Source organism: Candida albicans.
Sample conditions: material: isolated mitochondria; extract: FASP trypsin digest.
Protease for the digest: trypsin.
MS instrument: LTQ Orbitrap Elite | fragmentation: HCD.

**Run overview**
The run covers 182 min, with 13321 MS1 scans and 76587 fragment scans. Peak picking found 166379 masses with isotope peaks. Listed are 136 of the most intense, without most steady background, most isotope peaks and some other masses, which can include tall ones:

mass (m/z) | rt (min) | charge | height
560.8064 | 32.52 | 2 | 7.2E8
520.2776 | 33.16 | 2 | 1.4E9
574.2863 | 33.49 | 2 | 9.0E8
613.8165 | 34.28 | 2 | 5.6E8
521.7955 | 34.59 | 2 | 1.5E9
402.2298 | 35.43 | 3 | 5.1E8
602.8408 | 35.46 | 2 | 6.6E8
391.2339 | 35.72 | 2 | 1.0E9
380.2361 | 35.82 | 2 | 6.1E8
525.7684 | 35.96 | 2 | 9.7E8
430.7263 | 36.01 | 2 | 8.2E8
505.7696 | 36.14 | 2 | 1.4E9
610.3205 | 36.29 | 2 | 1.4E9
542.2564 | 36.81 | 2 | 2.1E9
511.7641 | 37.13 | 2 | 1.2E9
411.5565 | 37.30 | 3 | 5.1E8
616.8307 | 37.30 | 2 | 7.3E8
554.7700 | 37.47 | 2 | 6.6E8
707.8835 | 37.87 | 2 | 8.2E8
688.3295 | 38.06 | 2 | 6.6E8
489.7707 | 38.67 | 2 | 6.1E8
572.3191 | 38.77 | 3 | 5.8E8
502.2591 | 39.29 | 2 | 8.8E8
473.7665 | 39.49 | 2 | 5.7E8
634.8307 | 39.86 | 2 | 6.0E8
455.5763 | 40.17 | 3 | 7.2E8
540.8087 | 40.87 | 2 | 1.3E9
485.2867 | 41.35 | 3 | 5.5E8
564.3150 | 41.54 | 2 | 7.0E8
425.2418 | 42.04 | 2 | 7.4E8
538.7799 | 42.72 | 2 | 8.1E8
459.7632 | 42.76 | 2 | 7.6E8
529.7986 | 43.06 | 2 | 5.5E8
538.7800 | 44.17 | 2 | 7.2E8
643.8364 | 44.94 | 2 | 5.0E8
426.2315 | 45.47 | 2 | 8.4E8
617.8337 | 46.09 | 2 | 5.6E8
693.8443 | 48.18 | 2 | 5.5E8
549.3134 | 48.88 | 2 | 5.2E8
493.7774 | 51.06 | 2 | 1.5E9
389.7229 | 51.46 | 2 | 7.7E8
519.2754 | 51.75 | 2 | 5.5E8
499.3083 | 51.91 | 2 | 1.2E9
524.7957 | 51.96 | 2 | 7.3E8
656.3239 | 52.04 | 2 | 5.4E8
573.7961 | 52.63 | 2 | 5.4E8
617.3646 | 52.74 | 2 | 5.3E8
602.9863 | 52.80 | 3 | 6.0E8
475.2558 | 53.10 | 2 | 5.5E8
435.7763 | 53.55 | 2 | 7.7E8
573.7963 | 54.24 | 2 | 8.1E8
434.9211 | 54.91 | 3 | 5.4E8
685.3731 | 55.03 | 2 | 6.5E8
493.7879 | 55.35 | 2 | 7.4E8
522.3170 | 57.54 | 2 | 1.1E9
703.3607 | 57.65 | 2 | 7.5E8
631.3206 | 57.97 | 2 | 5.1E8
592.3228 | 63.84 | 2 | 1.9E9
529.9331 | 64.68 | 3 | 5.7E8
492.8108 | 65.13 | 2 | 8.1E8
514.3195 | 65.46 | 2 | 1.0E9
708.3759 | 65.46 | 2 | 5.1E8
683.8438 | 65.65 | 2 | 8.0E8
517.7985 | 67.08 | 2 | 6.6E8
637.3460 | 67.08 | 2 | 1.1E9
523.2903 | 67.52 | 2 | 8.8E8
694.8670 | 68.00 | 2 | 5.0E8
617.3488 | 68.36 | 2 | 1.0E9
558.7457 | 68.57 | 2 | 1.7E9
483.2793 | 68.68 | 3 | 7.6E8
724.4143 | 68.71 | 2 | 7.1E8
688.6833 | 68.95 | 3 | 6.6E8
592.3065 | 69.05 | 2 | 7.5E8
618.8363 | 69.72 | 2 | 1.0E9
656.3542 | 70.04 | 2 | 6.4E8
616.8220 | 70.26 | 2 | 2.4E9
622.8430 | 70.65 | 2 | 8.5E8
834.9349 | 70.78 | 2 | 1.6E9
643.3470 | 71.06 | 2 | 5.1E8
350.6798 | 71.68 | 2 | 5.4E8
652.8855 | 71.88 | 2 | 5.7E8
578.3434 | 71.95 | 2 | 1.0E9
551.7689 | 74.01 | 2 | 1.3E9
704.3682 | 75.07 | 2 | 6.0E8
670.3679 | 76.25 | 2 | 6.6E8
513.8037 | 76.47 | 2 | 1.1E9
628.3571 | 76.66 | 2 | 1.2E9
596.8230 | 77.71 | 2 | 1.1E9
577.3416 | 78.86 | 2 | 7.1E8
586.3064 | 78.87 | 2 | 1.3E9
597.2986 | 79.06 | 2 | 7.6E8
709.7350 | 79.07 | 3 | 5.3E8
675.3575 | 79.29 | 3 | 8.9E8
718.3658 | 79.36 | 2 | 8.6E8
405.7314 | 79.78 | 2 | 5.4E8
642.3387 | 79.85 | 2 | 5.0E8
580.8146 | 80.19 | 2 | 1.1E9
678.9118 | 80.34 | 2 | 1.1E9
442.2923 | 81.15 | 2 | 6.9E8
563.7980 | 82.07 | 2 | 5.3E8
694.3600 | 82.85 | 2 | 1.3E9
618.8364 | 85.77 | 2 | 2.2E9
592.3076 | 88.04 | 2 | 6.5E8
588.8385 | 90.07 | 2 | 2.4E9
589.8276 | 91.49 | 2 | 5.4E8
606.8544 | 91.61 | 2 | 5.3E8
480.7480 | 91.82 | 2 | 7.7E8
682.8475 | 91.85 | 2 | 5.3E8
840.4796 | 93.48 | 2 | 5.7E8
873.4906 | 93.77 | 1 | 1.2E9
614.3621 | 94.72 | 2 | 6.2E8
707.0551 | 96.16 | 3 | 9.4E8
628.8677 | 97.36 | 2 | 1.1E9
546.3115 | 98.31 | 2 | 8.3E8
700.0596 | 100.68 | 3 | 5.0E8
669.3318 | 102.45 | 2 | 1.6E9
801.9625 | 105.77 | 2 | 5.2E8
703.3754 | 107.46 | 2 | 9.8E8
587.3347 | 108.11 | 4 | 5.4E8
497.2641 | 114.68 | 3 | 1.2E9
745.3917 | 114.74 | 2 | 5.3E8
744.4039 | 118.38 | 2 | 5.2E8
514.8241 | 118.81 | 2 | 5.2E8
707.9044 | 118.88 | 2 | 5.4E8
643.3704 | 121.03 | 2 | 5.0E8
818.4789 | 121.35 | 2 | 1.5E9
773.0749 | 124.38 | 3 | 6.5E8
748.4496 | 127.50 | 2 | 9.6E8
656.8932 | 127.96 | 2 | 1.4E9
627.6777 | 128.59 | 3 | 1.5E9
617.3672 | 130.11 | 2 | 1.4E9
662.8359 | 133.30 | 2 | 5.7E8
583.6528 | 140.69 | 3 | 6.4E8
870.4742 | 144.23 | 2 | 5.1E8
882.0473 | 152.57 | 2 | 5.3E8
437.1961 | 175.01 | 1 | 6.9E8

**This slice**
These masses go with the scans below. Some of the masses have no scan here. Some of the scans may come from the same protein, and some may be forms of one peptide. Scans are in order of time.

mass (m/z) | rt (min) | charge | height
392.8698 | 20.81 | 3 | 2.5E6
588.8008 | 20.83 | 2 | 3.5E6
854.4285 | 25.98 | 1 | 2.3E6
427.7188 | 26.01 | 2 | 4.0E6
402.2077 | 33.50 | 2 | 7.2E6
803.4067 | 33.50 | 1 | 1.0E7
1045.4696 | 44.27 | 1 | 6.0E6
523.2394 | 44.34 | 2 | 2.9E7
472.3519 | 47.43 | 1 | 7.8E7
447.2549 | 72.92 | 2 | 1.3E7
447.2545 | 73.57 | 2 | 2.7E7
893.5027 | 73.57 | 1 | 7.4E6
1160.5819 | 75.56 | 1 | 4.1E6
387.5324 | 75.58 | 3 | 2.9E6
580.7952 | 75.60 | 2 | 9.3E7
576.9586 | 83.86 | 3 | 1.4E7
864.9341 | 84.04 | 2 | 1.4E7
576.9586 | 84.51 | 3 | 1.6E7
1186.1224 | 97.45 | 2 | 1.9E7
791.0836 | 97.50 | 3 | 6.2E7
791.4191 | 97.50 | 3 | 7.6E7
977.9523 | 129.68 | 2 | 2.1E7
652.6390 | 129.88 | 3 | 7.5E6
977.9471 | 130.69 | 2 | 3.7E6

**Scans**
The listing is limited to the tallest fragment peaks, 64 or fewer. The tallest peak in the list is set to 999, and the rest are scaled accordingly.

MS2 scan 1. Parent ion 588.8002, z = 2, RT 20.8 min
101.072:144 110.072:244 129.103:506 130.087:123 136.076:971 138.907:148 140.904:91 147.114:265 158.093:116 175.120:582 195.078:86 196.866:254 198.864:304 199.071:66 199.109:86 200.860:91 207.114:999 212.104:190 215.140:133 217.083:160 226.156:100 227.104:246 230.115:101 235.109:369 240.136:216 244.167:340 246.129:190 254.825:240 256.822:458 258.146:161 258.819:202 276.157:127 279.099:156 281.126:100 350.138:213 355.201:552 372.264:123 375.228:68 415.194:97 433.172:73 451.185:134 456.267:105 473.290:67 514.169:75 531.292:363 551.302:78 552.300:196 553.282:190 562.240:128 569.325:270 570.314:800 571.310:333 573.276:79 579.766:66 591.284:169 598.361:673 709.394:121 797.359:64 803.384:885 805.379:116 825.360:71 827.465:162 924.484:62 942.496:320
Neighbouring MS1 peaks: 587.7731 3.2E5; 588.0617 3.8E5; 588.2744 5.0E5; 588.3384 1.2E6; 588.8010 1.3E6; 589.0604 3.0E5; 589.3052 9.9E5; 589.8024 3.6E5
Assignment: AYDTQPEKPK, 99%
Protein: Uncharacterized protein (CAALFM_C703030WA, G1UAZ9)
Ions assigned:
101.072,imm. Q
129.103,y1-18
130.087,y1-17
136.076,imm. Y
147.114,y1
207.114,a2
226.156,y2-18
235.109,b2
244.167,y2
350.138,b3
355.201,y6-17^2
372.264,y3
433.172,b4-18
451.185,b4
553.282,y9^2
598.361,y5
709.394,y6-17
827.465,y7
924.484,y8-18
942.496,y8

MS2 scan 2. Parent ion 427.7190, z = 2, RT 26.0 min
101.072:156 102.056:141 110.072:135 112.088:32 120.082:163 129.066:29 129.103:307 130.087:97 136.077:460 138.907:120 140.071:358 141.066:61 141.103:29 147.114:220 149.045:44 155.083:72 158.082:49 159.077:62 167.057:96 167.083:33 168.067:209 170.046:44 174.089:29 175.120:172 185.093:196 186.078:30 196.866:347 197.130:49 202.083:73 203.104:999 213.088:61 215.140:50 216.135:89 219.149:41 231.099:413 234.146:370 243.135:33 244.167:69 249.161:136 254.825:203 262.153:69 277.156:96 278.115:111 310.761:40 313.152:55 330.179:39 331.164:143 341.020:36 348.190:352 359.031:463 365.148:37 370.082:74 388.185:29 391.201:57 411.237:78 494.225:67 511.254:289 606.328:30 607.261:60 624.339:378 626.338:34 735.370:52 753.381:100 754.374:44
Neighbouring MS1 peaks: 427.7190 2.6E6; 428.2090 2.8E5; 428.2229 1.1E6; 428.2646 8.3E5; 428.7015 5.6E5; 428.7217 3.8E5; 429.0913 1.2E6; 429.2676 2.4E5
Assignment: TELYNSK, 99%
Protein: Uncharacterized protein (CAALFM_C703030WA, G1UAZ9)
Ions assigned:
102.056,imm. E
129.103,y1-18
130.087,y1-17
136.077,imm. Y
147.114,y1
174.089,NS-28 internal
202.083,NS internal
203.104,a2
213.088,b2-18
215.140,EL-28 internal
216.135,y2-18
231.099,b2
234.146,y2
243.135,EL internal
249.161,LY-28 internal
277.156,LY internal
278.115,YN internal
330.179,y3-18
331.164,y3-17
348.190,y3
365.148,YNS internal
391.201,LYN internal
494.225,y4-17
511.254,y4
606.328,y5-18
624.339,y5
735.370,y6-18
753.381,y6

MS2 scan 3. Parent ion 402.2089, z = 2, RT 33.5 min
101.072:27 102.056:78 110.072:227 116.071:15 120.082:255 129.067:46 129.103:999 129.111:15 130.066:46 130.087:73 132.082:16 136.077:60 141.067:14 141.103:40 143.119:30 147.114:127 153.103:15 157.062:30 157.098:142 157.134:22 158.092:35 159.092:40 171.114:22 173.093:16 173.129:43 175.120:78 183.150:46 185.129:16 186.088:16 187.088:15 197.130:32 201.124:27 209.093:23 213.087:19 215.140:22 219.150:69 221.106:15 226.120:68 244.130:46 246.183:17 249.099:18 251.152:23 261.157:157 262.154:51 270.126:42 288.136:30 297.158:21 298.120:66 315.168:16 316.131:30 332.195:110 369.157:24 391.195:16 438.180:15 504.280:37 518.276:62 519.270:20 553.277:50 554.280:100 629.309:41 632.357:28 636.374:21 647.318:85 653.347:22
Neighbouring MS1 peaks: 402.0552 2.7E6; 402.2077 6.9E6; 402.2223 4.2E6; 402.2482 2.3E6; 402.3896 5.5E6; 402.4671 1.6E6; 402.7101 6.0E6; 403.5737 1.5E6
Assignment: GVEWANK, 99%
Protein: Uncharacterized protein (CAALFM_C703030WA, G1UAZ9)
Ions assigned:
102.056,imm. E
129.103,a2
130.087,y1-17
147.114,y1
157.098,b2
158.092,AN-28 internal
159.092,imm. W
186.088,AN internal
244.130,y2-17
261.157,y2
288.136,EW-28 internal
298.120,EW-18 internal
315.168,y3-17
316.131,EW internal
332.195,y3
518.276,y4
629.309,y5-18
647.318,y5

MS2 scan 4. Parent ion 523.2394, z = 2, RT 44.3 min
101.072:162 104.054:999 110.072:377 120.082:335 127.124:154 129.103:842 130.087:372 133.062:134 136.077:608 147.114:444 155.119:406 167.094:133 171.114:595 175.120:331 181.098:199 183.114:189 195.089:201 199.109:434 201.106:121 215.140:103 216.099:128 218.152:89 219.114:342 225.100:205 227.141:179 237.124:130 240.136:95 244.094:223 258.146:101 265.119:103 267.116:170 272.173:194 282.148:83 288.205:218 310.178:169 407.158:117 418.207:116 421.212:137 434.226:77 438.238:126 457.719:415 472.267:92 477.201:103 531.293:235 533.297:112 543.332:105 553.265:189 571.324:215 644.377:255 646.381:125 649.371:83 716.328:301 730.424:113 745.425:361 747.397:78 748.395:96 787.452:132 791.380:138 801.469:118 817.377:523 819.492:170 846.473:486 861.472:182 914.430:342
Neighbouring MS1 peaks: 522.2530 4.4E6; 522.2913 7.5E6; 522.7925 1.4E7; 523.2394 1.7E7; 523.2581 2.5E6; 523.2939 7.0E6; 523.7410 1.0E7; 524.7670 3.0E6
Assignment: MPTYDQYK, 99%
Protein: Uncharacterized protein (CAALFM_C703030WA, G1UAZ9)
Ions assigned:
101.072,imm. Q
104.054,imm. M
129.103,y1-18
130.087,y1-17
136.077,imm. Y
147.114,y1
201.106,a2
310.178,y2
407.158,YDQ internal
421.212,y3-17
438.238,y3
457.719,y7^2
477.201,PTYD internal
553.265,y4
716.328,y5
817.377,y6
914.430,y7
Probable co-eluting peptide: TPTTLINER/2 at m/z 522.79, with y1 175.120, b2 199.109, y3 418.207, y4 531.293, y5 644.377, y6 745.425, y7 846.473

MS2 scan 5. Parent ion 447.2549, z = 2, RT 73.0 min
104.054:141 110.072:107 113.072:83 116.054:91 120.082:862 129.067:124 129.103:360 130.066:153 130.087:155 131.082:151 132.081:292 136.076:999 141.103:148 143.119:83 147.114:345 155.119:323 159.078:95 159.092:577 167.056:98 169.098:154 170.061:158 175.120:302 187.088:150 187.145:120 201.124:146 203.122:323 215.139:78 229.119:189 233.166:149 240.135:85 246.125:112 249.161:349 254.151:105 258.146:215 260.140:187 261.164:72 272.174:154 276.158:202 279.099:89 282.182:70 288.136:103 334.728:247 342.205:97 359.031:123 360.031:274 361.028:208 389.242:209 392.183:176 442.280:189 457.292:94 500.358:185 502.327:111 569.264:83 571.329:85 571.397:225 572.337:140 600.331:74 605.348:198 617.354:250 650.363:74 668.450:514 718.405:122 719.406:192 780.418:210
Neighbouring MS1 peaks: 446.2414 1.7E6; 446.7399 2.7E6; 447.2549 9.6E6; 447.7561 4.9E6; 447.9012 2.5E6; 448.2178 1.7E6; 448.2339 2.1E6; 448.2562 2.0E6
Assignment: LYDILEK, 99%
Protein: Uncharacterized protein (CAALFM_C703030WA, G1UAZ9)
Ions assigned:
129.103,y1-18
130.087,y1-17
136.076,imm. Y
147.114,y1
249.161,a2
258.146,y2-18
276.158,y2
342.205,DIL internal
389.242,y3
392.183,b3
502.327,y4
617.354,y5
780.418,y6

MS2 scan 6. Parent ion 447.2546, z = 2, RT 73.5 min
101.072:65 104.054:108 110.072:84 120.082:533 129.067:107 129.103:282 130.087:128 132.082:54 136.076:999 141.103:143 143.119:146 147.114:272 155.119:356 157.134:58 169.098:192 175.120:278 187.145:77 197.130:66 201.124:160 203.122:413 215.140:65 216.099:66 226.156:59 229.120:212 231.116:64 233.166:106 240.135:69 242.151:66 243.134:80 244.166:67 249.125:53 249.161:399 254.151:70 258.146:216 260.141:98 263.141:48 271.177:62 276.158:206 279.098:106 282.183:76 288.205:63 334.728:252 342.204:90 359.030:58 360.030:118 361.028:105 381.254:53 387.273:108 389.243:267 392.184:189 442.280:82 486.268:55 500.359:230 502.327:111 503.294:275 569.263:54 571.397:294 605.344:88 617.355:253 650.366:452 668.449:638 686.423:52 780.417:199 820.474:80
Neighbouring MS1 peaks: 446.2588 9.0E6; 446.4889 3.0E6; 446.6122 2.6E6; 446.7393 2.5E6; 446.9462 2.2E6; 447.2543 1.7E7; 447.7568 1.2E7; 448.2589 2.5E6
Same precursor as scan 5. The peaks in common include that scan's b3, y1, y2, y3, y4, y5 and y6.
Assignment: LYDILEK, 99%
Protein: Uncharacterized protein (CAALFM_C703030WA, G1UAZ9)
Ions assigned:
129.103,y1-18
130.087,y1-17
136.076,imm. Y
147.114,y1
249.161,a2
258.146,y2-18
276.158,y2
342.204,DIL internal
389.243,y3
392.184,b3
502.327,y4
617.355,y5
780.417,y6
Probable co-eluting peptide: AGLFNTLR/2 at m/z 446.26, with b2 129.067, y1 175.120, b3 242.151, y2 288.205, y4 503.294, y5 650.366, y7 820.474

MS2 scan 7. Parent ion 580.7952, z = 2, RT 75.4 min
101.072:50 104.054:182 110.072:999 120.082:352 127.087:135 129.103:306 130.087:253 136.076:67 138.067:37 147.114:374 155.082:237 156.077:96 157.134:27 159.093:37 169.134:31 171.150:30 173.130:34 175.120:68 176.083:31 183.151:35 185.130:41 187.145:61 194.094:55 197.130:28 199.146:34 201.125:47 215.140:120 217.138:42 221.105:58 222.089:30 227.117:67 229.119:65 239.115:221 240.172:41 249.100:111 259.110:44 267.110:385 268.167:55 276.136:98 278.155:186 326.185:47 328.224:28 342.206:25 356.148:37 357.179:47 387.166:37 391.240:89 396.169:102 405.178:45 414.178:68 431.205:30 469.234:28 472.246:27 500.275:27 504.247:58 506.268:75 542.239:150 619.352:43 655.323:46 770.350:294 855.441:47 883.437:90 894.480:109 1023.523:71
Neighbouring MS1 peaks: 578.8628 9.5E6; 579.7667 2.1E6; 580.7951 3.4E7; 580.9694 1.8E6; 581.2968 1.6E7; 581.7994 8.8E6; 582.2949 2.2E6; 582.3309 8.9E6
Assignment: HEFQIDLMK, 99%
Protein: Uncharacterized protein (CAALFM_C703030WA, G1UAZ9)
Ions assigned:
101.072,imm. Q
104.054,imm. M
110.072,imm. H
120.082,imm. F
129.103,y1-18
130.087,y1-17
147.114,y1
201.125,ID-28 internal
229.119,ID internal
239.115,a2
249.100,b2-18
267.110,b2
276.136,FQ internal
278.155,y2
342.206,IDL internal
357.179,QID internal
387.166,EFQ-18 internal
391.240,y3
396.169,b3-18
405.178,EFQ internal
414.178,b3
504.247,FQID internal
506.268,y4
542.239,b4
619.352,y5
655.323,b5
770.350,b6
855.441,a7
883.437,b7
894.480,y7
1023.523,y8

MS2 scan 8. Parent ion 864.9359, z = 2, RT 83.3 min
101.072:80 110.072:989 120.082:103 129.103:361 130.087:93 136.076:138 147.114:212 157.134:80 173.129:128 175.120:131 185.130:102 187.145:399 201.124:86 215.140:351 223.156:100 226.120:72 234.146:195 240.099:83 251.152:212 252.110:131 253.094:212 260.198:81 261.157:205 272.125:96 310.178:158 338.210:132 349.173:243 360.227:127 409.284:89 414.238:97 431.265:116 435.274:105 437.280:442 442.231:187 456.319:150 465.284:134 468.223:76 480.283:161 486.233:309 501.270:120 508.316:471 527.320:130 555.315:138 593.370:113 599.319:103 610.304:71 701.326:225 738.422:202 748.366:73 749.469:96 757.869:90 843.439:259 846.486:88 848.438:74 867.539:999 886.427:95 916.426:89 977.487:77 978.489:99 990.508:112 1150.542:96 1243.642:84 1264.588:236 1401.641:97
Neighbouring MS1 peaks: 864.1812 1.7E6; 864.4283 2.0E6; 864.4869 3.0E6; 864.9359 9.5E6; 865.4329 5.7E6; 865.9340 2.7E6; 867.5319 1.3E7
Assignment: TILHNC[Carbamidomethyl]FPFLHDSK, 99%
Protein: Uncharacterized protein (CAALFM_C703030WA, G1UAZ9)
Ions assigned:
110.072,imm. H
120.082,imm. F
129.103,y1-18
130.087,y1-17
147.114,y1
187.145,a2
215.140,b2
223.156,LH-28 internal
234.146,y2
251.152,LH internal
252.110,HN internal
253.094,HD internal
349.173,y3
465.284,b4
468.223,y4-18
486.233,y4
599.319,y5
610.304,PFLHD internal
701.326,y11^2
748.366,b12^2
757.869,y12^2
843.439,y7
886.427,b7
990.508,y8
1150.542,y9
1243.642,b10
1264.588,y10
1401.641,y11

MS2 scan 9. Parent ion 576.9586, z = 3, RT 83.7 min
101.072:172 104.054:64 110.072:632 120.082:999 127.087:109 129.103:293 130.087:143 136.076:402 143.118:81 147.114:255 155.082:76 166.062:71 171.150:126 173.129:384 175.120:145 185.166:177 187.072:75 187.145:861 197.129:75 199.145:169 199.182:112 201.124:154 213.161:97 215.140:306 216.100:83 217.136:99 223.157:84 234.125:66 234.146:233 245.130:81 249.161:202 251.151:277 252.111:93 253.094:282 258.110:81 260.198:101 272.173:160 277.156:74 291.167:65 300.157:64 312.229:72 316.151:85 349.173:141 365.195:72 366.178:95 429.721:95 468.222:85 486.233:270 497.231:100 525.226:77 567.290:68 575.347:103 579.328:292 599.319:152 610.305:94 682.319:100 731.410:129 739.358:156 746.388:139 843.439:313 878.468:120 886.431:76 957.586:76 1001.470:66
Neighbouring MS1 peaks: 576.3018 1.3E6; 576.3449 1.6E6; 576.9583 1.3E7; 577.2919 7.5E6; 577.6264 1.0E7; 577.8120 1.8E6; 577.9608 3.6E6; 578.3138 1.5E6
Same neutral mass as scan 8, in a different charge state and at about the same time. Recurring here: scan 8's b2, b7, y1, y2, y3, y4, y5 and y7.
Assignment: TILHNC[Carbamidomethyl]FPFLHDSK, 99%
Protein: Uncharacterized protein (CAALFM_C703030WA, G1UAZ9)
Ions assigned:
110.072,imm. H
120.082,imm. F
129.103,y1-18
130.087,y1-17
147.114,y1
187.145,a2
197.129,b2-18
215.140,b2
217.136,FP-28 internal
223.157,LH-28 internal
234.146,y2
245.130,FP internal
251.151,LH internal
252.111,HN internal
253.094,HD internal
349.173,y3
365.195,LHN internal
366.178,LHD internal
468.222,y4-18
486.233,y4
525.226,LHNC[Carbamidomethyl] internal
579.328,b5
599.319,y5
610.305,PFLHD internal
739.358,b6
746.388,y6
843.439,y7
886.431,b7

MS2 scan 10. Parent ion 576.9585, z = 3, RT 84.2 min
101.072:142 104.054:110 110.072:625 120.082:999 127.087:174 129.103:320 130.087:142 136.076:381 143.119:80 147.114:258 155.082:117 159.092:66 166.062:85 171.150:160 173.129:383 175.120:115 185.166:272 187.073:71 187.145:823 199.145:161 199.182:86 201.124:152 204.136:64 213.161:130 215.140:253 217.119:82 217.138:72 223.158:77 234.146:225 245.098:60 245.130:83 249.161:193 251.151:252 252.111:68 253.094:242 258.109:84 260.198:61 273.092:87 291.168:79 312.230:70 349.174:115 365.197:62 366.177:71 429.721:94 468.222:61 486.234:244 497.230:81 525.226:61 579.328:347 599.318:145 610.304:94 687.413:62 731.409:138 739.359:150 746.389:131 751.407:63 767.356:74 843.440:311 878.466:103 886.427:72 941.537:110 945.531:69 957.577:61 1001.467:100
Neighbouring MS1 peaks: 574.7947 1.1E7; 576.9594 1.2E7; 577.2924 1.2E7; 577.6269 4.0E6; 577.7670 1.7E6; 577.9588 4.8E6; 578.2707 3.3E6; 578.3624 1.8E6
The same precursor as scan 9. Shared peaks include that scan's b7, y1, y2, y3, y4, y5, y6 and y7.
Assignment: TILHNC[Carbamidomethyl]FPFLHDSK, 99%
Protein: Uncharacterized protein (CAALFM_C703030WA, G1UAZ9)
Ions assigned:
110.072,imm. H
120.082,imm. F
129.103,y1-18
130.087,y1-17
147.114,y1
187.145,a2
215.140,b2
217.119,y2-17
223.158,LH-28 internal
234.146,y2
245.130,FP internal
251.151,LH internal
252.111,HN internal
253.094,HD internal
349.174,y3
365.197,LHN internal
366.177,LHD internal
468.222,y4-18
486.234,y4
525.226,LHNC[Carbamidomethyl] internal
579.328,b5
599.318,y5
610.304,PFLHD internal
739.359,b6
746.389,y6
843.440,y7
886.427,b7

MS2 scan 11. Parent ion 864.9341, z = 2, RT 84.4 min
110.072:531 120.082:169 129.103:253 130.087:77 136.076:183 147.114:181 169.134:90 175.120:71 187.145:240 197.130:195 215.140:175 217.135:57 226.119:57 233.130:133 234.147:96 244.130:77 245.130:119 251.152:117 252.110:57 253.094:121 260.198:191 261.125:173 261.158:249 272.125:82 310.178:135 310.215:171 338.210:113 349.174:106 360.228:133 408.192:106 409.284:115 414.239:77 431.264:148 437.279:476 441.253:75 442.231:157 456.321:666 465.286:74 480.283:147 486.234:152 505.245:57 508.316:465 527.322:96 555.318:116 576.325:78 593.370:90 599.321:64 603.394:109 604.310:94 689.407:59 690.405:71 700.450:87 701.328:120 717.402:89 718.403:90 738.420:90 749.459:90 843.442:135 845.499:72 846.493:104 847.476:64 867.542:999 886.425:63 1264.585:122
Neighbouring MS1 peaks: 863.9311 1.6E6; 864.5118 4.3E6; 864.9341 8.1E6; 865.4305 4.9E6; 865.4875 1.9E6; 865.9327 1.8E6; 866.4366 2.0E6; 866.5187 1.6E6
The same neutral mass as scan 10, in a different charge state and at about the same time. The peaks in common include that scan's b2, b7, y1, y2, y3, y4, y5 and y7.
Assignment: TILHNC[Carbamidomethyl]FPFLHDSK, 99%
Protein: Uncharacterized protein (CAALFM_C703030WA, G1UAZ9)
Ions assigned:
110.072,imm. H
120.082,imm. F
129.103,y1-18
130.087,y1-17
147.114,y1
187.145,a2
197.130,b2-18
215.140,b2
234.147,y2
310.215,b3-18
349.174,y3
465.286,b4
486.234,y4
599.321,y5
701.328,y11^2
843.442,y7
886.425,b7
1264.585,y10

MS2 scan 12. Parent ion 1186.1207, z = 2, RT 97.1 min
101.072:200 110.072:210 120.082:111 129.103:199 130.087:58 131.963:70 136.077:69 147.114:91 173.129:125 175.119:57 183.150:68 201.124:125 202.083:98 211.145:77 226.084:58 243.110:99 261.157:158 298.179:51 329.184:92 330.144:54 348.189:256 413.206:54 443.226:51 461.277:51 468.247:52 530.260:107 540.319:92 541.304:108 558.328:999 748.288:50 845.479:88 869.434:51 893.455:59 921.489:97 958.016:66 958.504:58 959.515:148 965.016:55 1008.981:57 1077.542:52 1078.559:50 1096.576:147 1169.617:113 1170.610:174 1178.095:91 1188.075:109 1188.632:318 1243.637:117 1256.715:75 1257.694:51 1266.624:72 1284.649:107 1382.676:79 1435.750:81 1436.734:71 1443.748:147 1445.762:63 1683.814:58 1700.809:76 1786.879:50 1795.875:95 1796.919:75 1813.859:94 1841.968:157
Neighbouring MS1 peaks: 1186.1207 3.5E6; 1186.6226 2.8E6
Assignment: SLQNSPSTISIFHNSSIPLSNK, 99%
Protein: Uncharacterized protein (CAALFM_C703030WA, G1UAZ9)
Ions assigned:
101.072,imm. Q
110.072,imm. H
120.082,imm. F
129.103,y1-18
130.087,y1-17
147.114,y1
173.129,a2
183.150,IP-28 internal
201.124,b2
202.083,NS internal
211.145,IP internal
243.110,QN internal
261.157,y2
298.179,SIP internal
329.184,b3
330.144,QNS internal
348.189,y3
443.226,b4
461.277,y4
530.260,b5
540.319,y5-18
541.304,y5-17
558.328,y5
845.479,y8
921.489,y17^2
959.515,y9
965.016,y18^2
1077.542,y20-17^2
1078.559,y10-18
1096.576,y10
1243.637,y11
1443.748,y13
1683.814,b16-17
1700.809,b16
1795.875,b17-18
1841.968,y17

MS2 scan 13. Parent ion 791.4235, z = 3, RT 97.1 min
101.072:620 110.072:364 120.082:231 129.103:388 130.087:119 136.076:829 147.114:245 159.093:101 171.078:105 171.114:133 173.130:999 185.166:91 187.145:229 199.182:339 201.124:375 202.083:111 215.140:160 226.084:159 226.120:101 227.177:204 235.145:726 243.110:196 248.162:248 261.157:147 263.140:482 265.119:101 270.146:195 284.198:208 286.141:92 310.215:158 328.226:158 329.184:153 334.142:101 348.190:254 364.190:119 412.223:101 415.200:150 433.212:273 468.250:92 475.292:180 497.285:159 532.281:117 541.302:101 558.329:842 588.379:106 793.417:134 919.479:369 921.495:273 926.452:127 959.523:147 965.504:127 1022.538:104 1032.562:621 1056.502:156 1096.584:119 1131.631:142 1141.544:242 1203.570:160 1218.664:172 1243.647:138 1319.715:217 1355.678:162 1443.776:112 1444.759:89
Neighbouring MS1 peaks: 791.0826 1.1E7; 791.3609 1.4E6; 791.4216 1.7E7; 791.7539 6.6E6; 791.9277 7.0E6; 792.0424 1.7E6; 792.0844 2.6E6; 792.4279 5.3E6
Assignment: SLQNSPSTISIFHNSSIPLSNK picked at isotope +1, 80%; else SLQN[Deamidated]SPSTISIFHNSSIPLSNK, 10%
The extra dalton could be deamidation or an isotope peak.
Protein: Uncharacterized protein (CAALFM_C703030WA, G1UAZ9)
Ions assigned (first sequence):
101.072,imm. Q
110.072,imm. H
120.082,imm. F
129.103,y1-18
130.087,y1-17
147.114,y1
173.130,a2
201.124,b2
261.157,y2
286.141,PST internal
329.184,b3
348.190,y3
412.223,PLSN internal
541.302,y5-17
558.329,y5
921.495,y17^2
959.523,y9
1096.584,y10
1243.647,y11
1443.776,y13

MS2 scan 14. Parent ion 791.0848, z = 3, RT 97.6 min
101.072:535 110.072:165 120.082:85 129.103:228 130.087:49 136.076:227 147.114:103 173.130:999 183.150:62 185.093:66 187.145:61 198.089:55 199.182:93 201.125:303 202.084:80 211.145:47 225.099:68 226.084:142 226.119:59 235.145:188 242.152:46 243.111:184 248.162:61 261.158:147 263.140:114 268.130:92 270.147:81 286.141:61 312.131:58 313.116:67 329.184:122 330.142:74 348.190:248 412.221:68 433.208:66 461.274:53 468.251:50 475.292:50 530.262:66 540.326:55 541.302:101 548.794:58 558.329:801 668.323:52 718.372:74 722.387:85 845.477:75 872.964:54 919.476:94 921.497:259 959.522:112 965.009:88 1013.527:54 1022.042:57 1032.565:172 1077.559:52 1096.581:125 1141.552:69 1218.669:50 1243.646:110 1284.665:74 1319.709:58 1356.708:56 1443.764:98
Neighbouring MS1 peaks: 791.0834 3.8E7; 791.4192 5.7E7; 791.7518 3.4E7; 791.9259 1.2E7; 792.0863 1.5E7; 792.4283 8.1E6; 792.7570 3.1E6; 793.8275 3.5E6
Same neutral mass as scan 12, in a different charge state. Shared peaks include that scan's y5, y8, y9, y10, y11, y13, y17^2 and y18^2.
Assignment: SLQNSPSTISIFHNSSIPLSNK, 99%
Protein: Uncharacterized protein (CAALFM_C703030WA, G1UAZ9)
Ions assigned:
101.072,imm. Q
110.072,imm. H
120.082,imm. F
129.103,y1-18
130.087,y1-17
147.114,y1
173.130,a2
183.150,IP-28 internal
185.093,SP internal
201.125,b2
202.084,NS internal
211.145,IP internal
242.152,LQ internal
243.111,QN internal
261.158,y2
268.130,PST-18 internal
286.141,PST internal
312.131,QNS-18 internal
329.184,b3
330.142,QNS internal
348.190,y3
412.221,PLSN internal
461.274,y4
530.262,b5
541.302,y5-17
548.794,y10^2
558.329,y5
722.387,y13^2
845.477,y8
872.964,y16^2
921.497,y17^2
959.522,y9
965.009,y18^2
1013.527,y19-17^2
1022.042,y19^2
1077.559,y20-17^2
1096.581,y10
1243.646,y11
1443.764,y13

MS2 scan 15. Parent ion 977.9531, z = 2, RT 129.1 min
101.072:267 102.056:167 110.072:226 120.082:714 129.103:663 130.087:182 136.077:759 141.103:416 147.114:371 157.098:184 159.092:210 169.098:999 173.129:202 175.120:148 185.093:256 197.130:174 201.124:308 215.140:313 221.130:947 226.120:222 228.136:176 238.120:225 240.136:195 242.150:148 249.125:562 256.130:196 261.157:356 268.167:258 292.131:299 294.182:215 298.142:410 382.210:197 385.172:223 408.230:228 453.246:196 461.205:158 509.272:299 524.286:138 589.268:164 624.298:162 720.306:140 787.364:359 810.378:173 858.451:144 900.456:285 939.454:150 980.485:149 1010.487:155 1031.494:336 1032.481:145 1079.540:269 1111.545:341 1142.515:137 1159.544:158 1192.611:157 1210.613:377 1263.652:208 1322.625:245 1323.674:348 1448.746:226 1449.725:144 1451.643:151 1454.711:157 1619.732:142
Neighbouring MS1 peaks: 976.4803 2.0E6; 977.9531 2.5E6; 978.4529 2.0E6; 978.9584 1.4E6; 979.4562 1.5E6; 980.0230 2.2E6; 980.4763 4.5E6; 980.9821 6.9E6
Assignment: TFSPAEYQMIYDTFNK, 99%
Protein: Uncharacterized protein (CAALFM_C703030WA, G1UAZ9)
Ions assigned:
101.072,imm. Q
102.056,imm. E
120.082,imm. F
129.103,y1-18
130.087,y1-17
136.077,imm. Y
147.114,y1
221.130,a2
238.120,SPA-18 internal
249.125,b2
256.130,SPA internal
261.157,y2
298.142,PAE internal
385.172,SPAE internal
408.230,y3
461.205,PAEY internal
509.272,y4
589.268,PAEYQ internal
624.298,y5
720.306,PAEYQM internal
787.364,y6
810.378,y13^2
900.456,y7
1031.494,y8
1142.515,y9-17
1159.544,y9
1322.625,y10
1451.643,y11
1619.732,y13

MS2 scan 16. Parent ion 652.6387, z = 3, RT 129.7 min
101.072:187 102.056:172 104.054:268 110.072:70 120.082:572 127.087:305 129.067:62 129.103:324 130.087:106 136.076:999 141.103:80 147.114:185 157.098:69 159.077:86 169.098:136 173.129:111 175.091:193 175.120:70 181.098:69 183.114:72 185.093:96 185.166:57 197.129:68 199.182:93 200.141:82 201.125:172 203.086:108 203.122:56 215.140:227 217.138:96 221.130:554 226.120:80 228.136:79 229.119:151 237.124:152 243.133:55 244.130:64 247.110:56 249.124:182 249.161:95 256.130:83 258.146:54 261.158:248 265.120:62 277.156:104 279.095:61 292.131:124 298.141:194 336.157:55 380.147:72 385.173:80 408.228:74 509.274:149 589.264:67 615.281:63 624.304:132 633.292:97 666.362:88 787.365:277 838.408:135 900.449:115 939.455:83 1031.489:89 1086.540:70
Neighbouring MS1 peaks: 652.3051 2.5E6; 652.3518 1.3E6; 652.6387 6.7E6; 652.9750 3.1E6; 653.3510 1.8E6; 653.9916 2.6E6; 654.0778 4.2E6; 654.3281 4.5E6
Assignment: TFSPAEYQMIYDTFNK picked at isotope +1, 99%
Protein: Uncharacterized protein (CAALFM_C703030WA, G1UAZ9)
Ions assigned:
101.072,imm. Q
102.056,imm. E
104.054,imm. M
120.082,imm. F
129.103,y1-18
130.087,y1-17
136.076,imm. Y
141.103,PA-28 internal
147.114,y1
157.098,SP-28 internal
169.098,PA internal
185.093,SP internal
221.130,a2
244.130,y2-17
249.124,b2
249.161,IY-28 internal
256.130,SPA internal
261.158,y2
277.156,IY internal
292.131,YQ internal
298.141,PAE internal
336.157,b3
380.147,YDT internal
385.173,SPAE internal
408.228,y3
509.274,y4
589.264,PAEYQ internal
615.281,b6-18
624.304,y5
633.292,b6
787.365,y6
900.449,y7
1031.489,y8

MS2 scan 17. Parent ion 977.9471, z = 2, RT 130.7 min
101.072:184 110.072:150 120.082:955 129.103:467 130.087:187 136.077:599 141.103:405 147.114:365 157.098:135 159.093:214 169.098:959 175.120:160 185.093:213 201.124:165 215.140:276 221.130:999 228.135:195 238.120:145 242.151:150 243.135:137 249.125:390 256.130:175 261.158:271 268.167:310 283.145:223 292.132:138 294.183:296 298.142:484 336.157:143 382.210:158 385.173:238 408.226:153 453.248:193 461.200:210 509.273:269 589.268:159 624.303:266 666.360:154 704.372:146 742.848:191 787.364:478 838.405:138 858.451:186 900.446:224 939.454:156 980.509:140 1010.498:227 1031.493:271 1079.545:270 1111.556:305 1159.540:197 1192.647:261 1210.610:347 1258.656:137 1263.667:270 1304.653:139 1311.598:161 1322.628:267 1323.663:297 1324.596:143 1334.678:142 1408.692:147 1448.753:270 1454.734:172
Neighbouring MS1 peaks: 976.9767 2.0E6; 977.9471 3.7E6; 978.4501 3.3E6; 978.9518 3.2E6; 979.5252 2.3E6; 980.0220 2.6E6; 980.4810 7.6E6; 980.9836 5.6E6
Same precursor as scan 15, but 2 min later. The peaks in common include that scan's y3, y4, y5, y6, y7, y8, y9 and y10.
Assignment: TFSPAEYQMIYDTFNK, 90%
Protein: Uncharacterized protein (CAALFM_C703030WA, G1UAZ9)
Ions assigned:
101.072,imm. Q
120.082,imm. F
129.103,y1-18
130.087,y1-17
136.077,imm. Y
147.114,y1
221.130,a2
238.120,SPA-18 internal
249.125,b2
256.130,SPA internal
261.158,y2
298.142,PAE internal
336.157,b3
385.173,SPAE internal
408.226,y3
509.273,y4
589.268,PAEYQ internal
624.303,y5
787.364,y6
900.446,y7
1031.493,y8
1159.540,y9
1322.628,y10

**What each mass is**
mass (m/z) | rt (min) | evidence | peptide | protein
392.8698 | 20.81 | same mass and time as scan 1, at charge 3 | AYDTQPEKPK | Uncharacterized protein (G1UAZ9)
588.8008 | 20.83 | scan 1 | AYDTQPEKPK | Uncharacterized protein (G1UAZ9)
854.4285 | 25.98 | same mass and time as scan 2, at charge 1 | TELYNSK | Uncharacterized protein (G1UAZ9)
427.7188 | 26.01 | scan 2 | TELYNSK | Uncharacterized protein (G1UAZ9)
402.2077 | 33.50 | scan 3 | GVEWANK | Uncharacterized protein (G1UAZ9)
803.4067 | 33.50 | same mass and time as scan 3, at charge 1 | GVEWANK | Uncharacterized protein (G1UAZ9)
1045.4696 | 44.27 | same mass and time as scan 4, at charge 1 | MPTYDQYK | Uncharacterized protein (G1UAZ9)
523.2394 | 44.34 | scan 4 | MPTYDQYK | Uncharacterized protein (G1UAZ9)
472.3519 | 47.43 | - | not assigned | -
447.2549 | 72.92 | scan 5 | LYDILEK | Uncharacterized protein (G1UAZ9)
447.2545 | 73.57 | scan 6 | LYDILEK | Uncharacterized protein (G1UAZ9)
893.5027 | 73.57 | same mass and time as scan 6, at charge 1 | LYDILEK | Uncharacterized protein (G1UAZ9)
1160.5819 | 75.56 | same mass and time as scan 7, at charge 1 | HEFQIDLMK | Uncharacterized protein (G1UAZ9)
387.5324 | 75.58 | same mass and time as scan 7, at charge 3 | HEFQIDLMK | Uncharacterized protein (G1UAZ9)
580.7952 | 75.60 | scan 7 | HEFQIDLMK | Uncharacterized protein (G1UAZ9)
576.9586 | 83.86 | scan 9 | TILHNC[Carbamidomethyl]FPFLHDSK | Uncharacterized protein (G1UAZ9)
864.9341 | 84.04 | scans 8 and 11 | TILHNC[Carbamidomethyl]FPFLHDSK | Uncharacterized protein (G1UAZ9)
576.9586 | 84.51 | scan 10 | TILHNC[Carbamidomethyl]FPFLHDSK | Uncharacterized protein (G1UAZ9)
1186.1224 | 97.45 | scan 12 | SLQNSPSTISIFHNSSIPLSNK | Uncharacterized protein (G1UAZ9)
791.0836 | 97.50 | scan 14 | SLQNSPSTISIFHNSSIPLSNK | Uncharacterized protein (G1UAZ9)
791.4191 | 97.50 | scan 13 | SLQNSPSTISIFHNSSIPLSNK picked at isotope +1 (uncertain) | Uncharacterized protein (G1UAZ9)
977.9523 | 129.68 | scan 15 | TFSPAEYQMIYDTFNK | Uncharacterized protein (G1UAZ9)
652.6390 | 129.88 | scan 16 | TFSPAEYQMIYDTFNK picked at isotope +1 | Uncharacterized protein (G1UAZ9)
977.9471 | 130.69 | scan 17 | TFSPAEYQMIYDTFNK | Uncharacterized protein (G1UAZ9)

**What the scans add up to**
- Scans 1, 2, 3, 4, 5, 6, 7, 8, 9, 10, 11, 12, 13, 14, 15, 16 and 17: 9 peptides of Uncharacterized protein (CAALFM_C703030WA, G1UAZ9). These scans cover residues 6-53, 56-63, 77-97 and 105-127 of its 172 residues.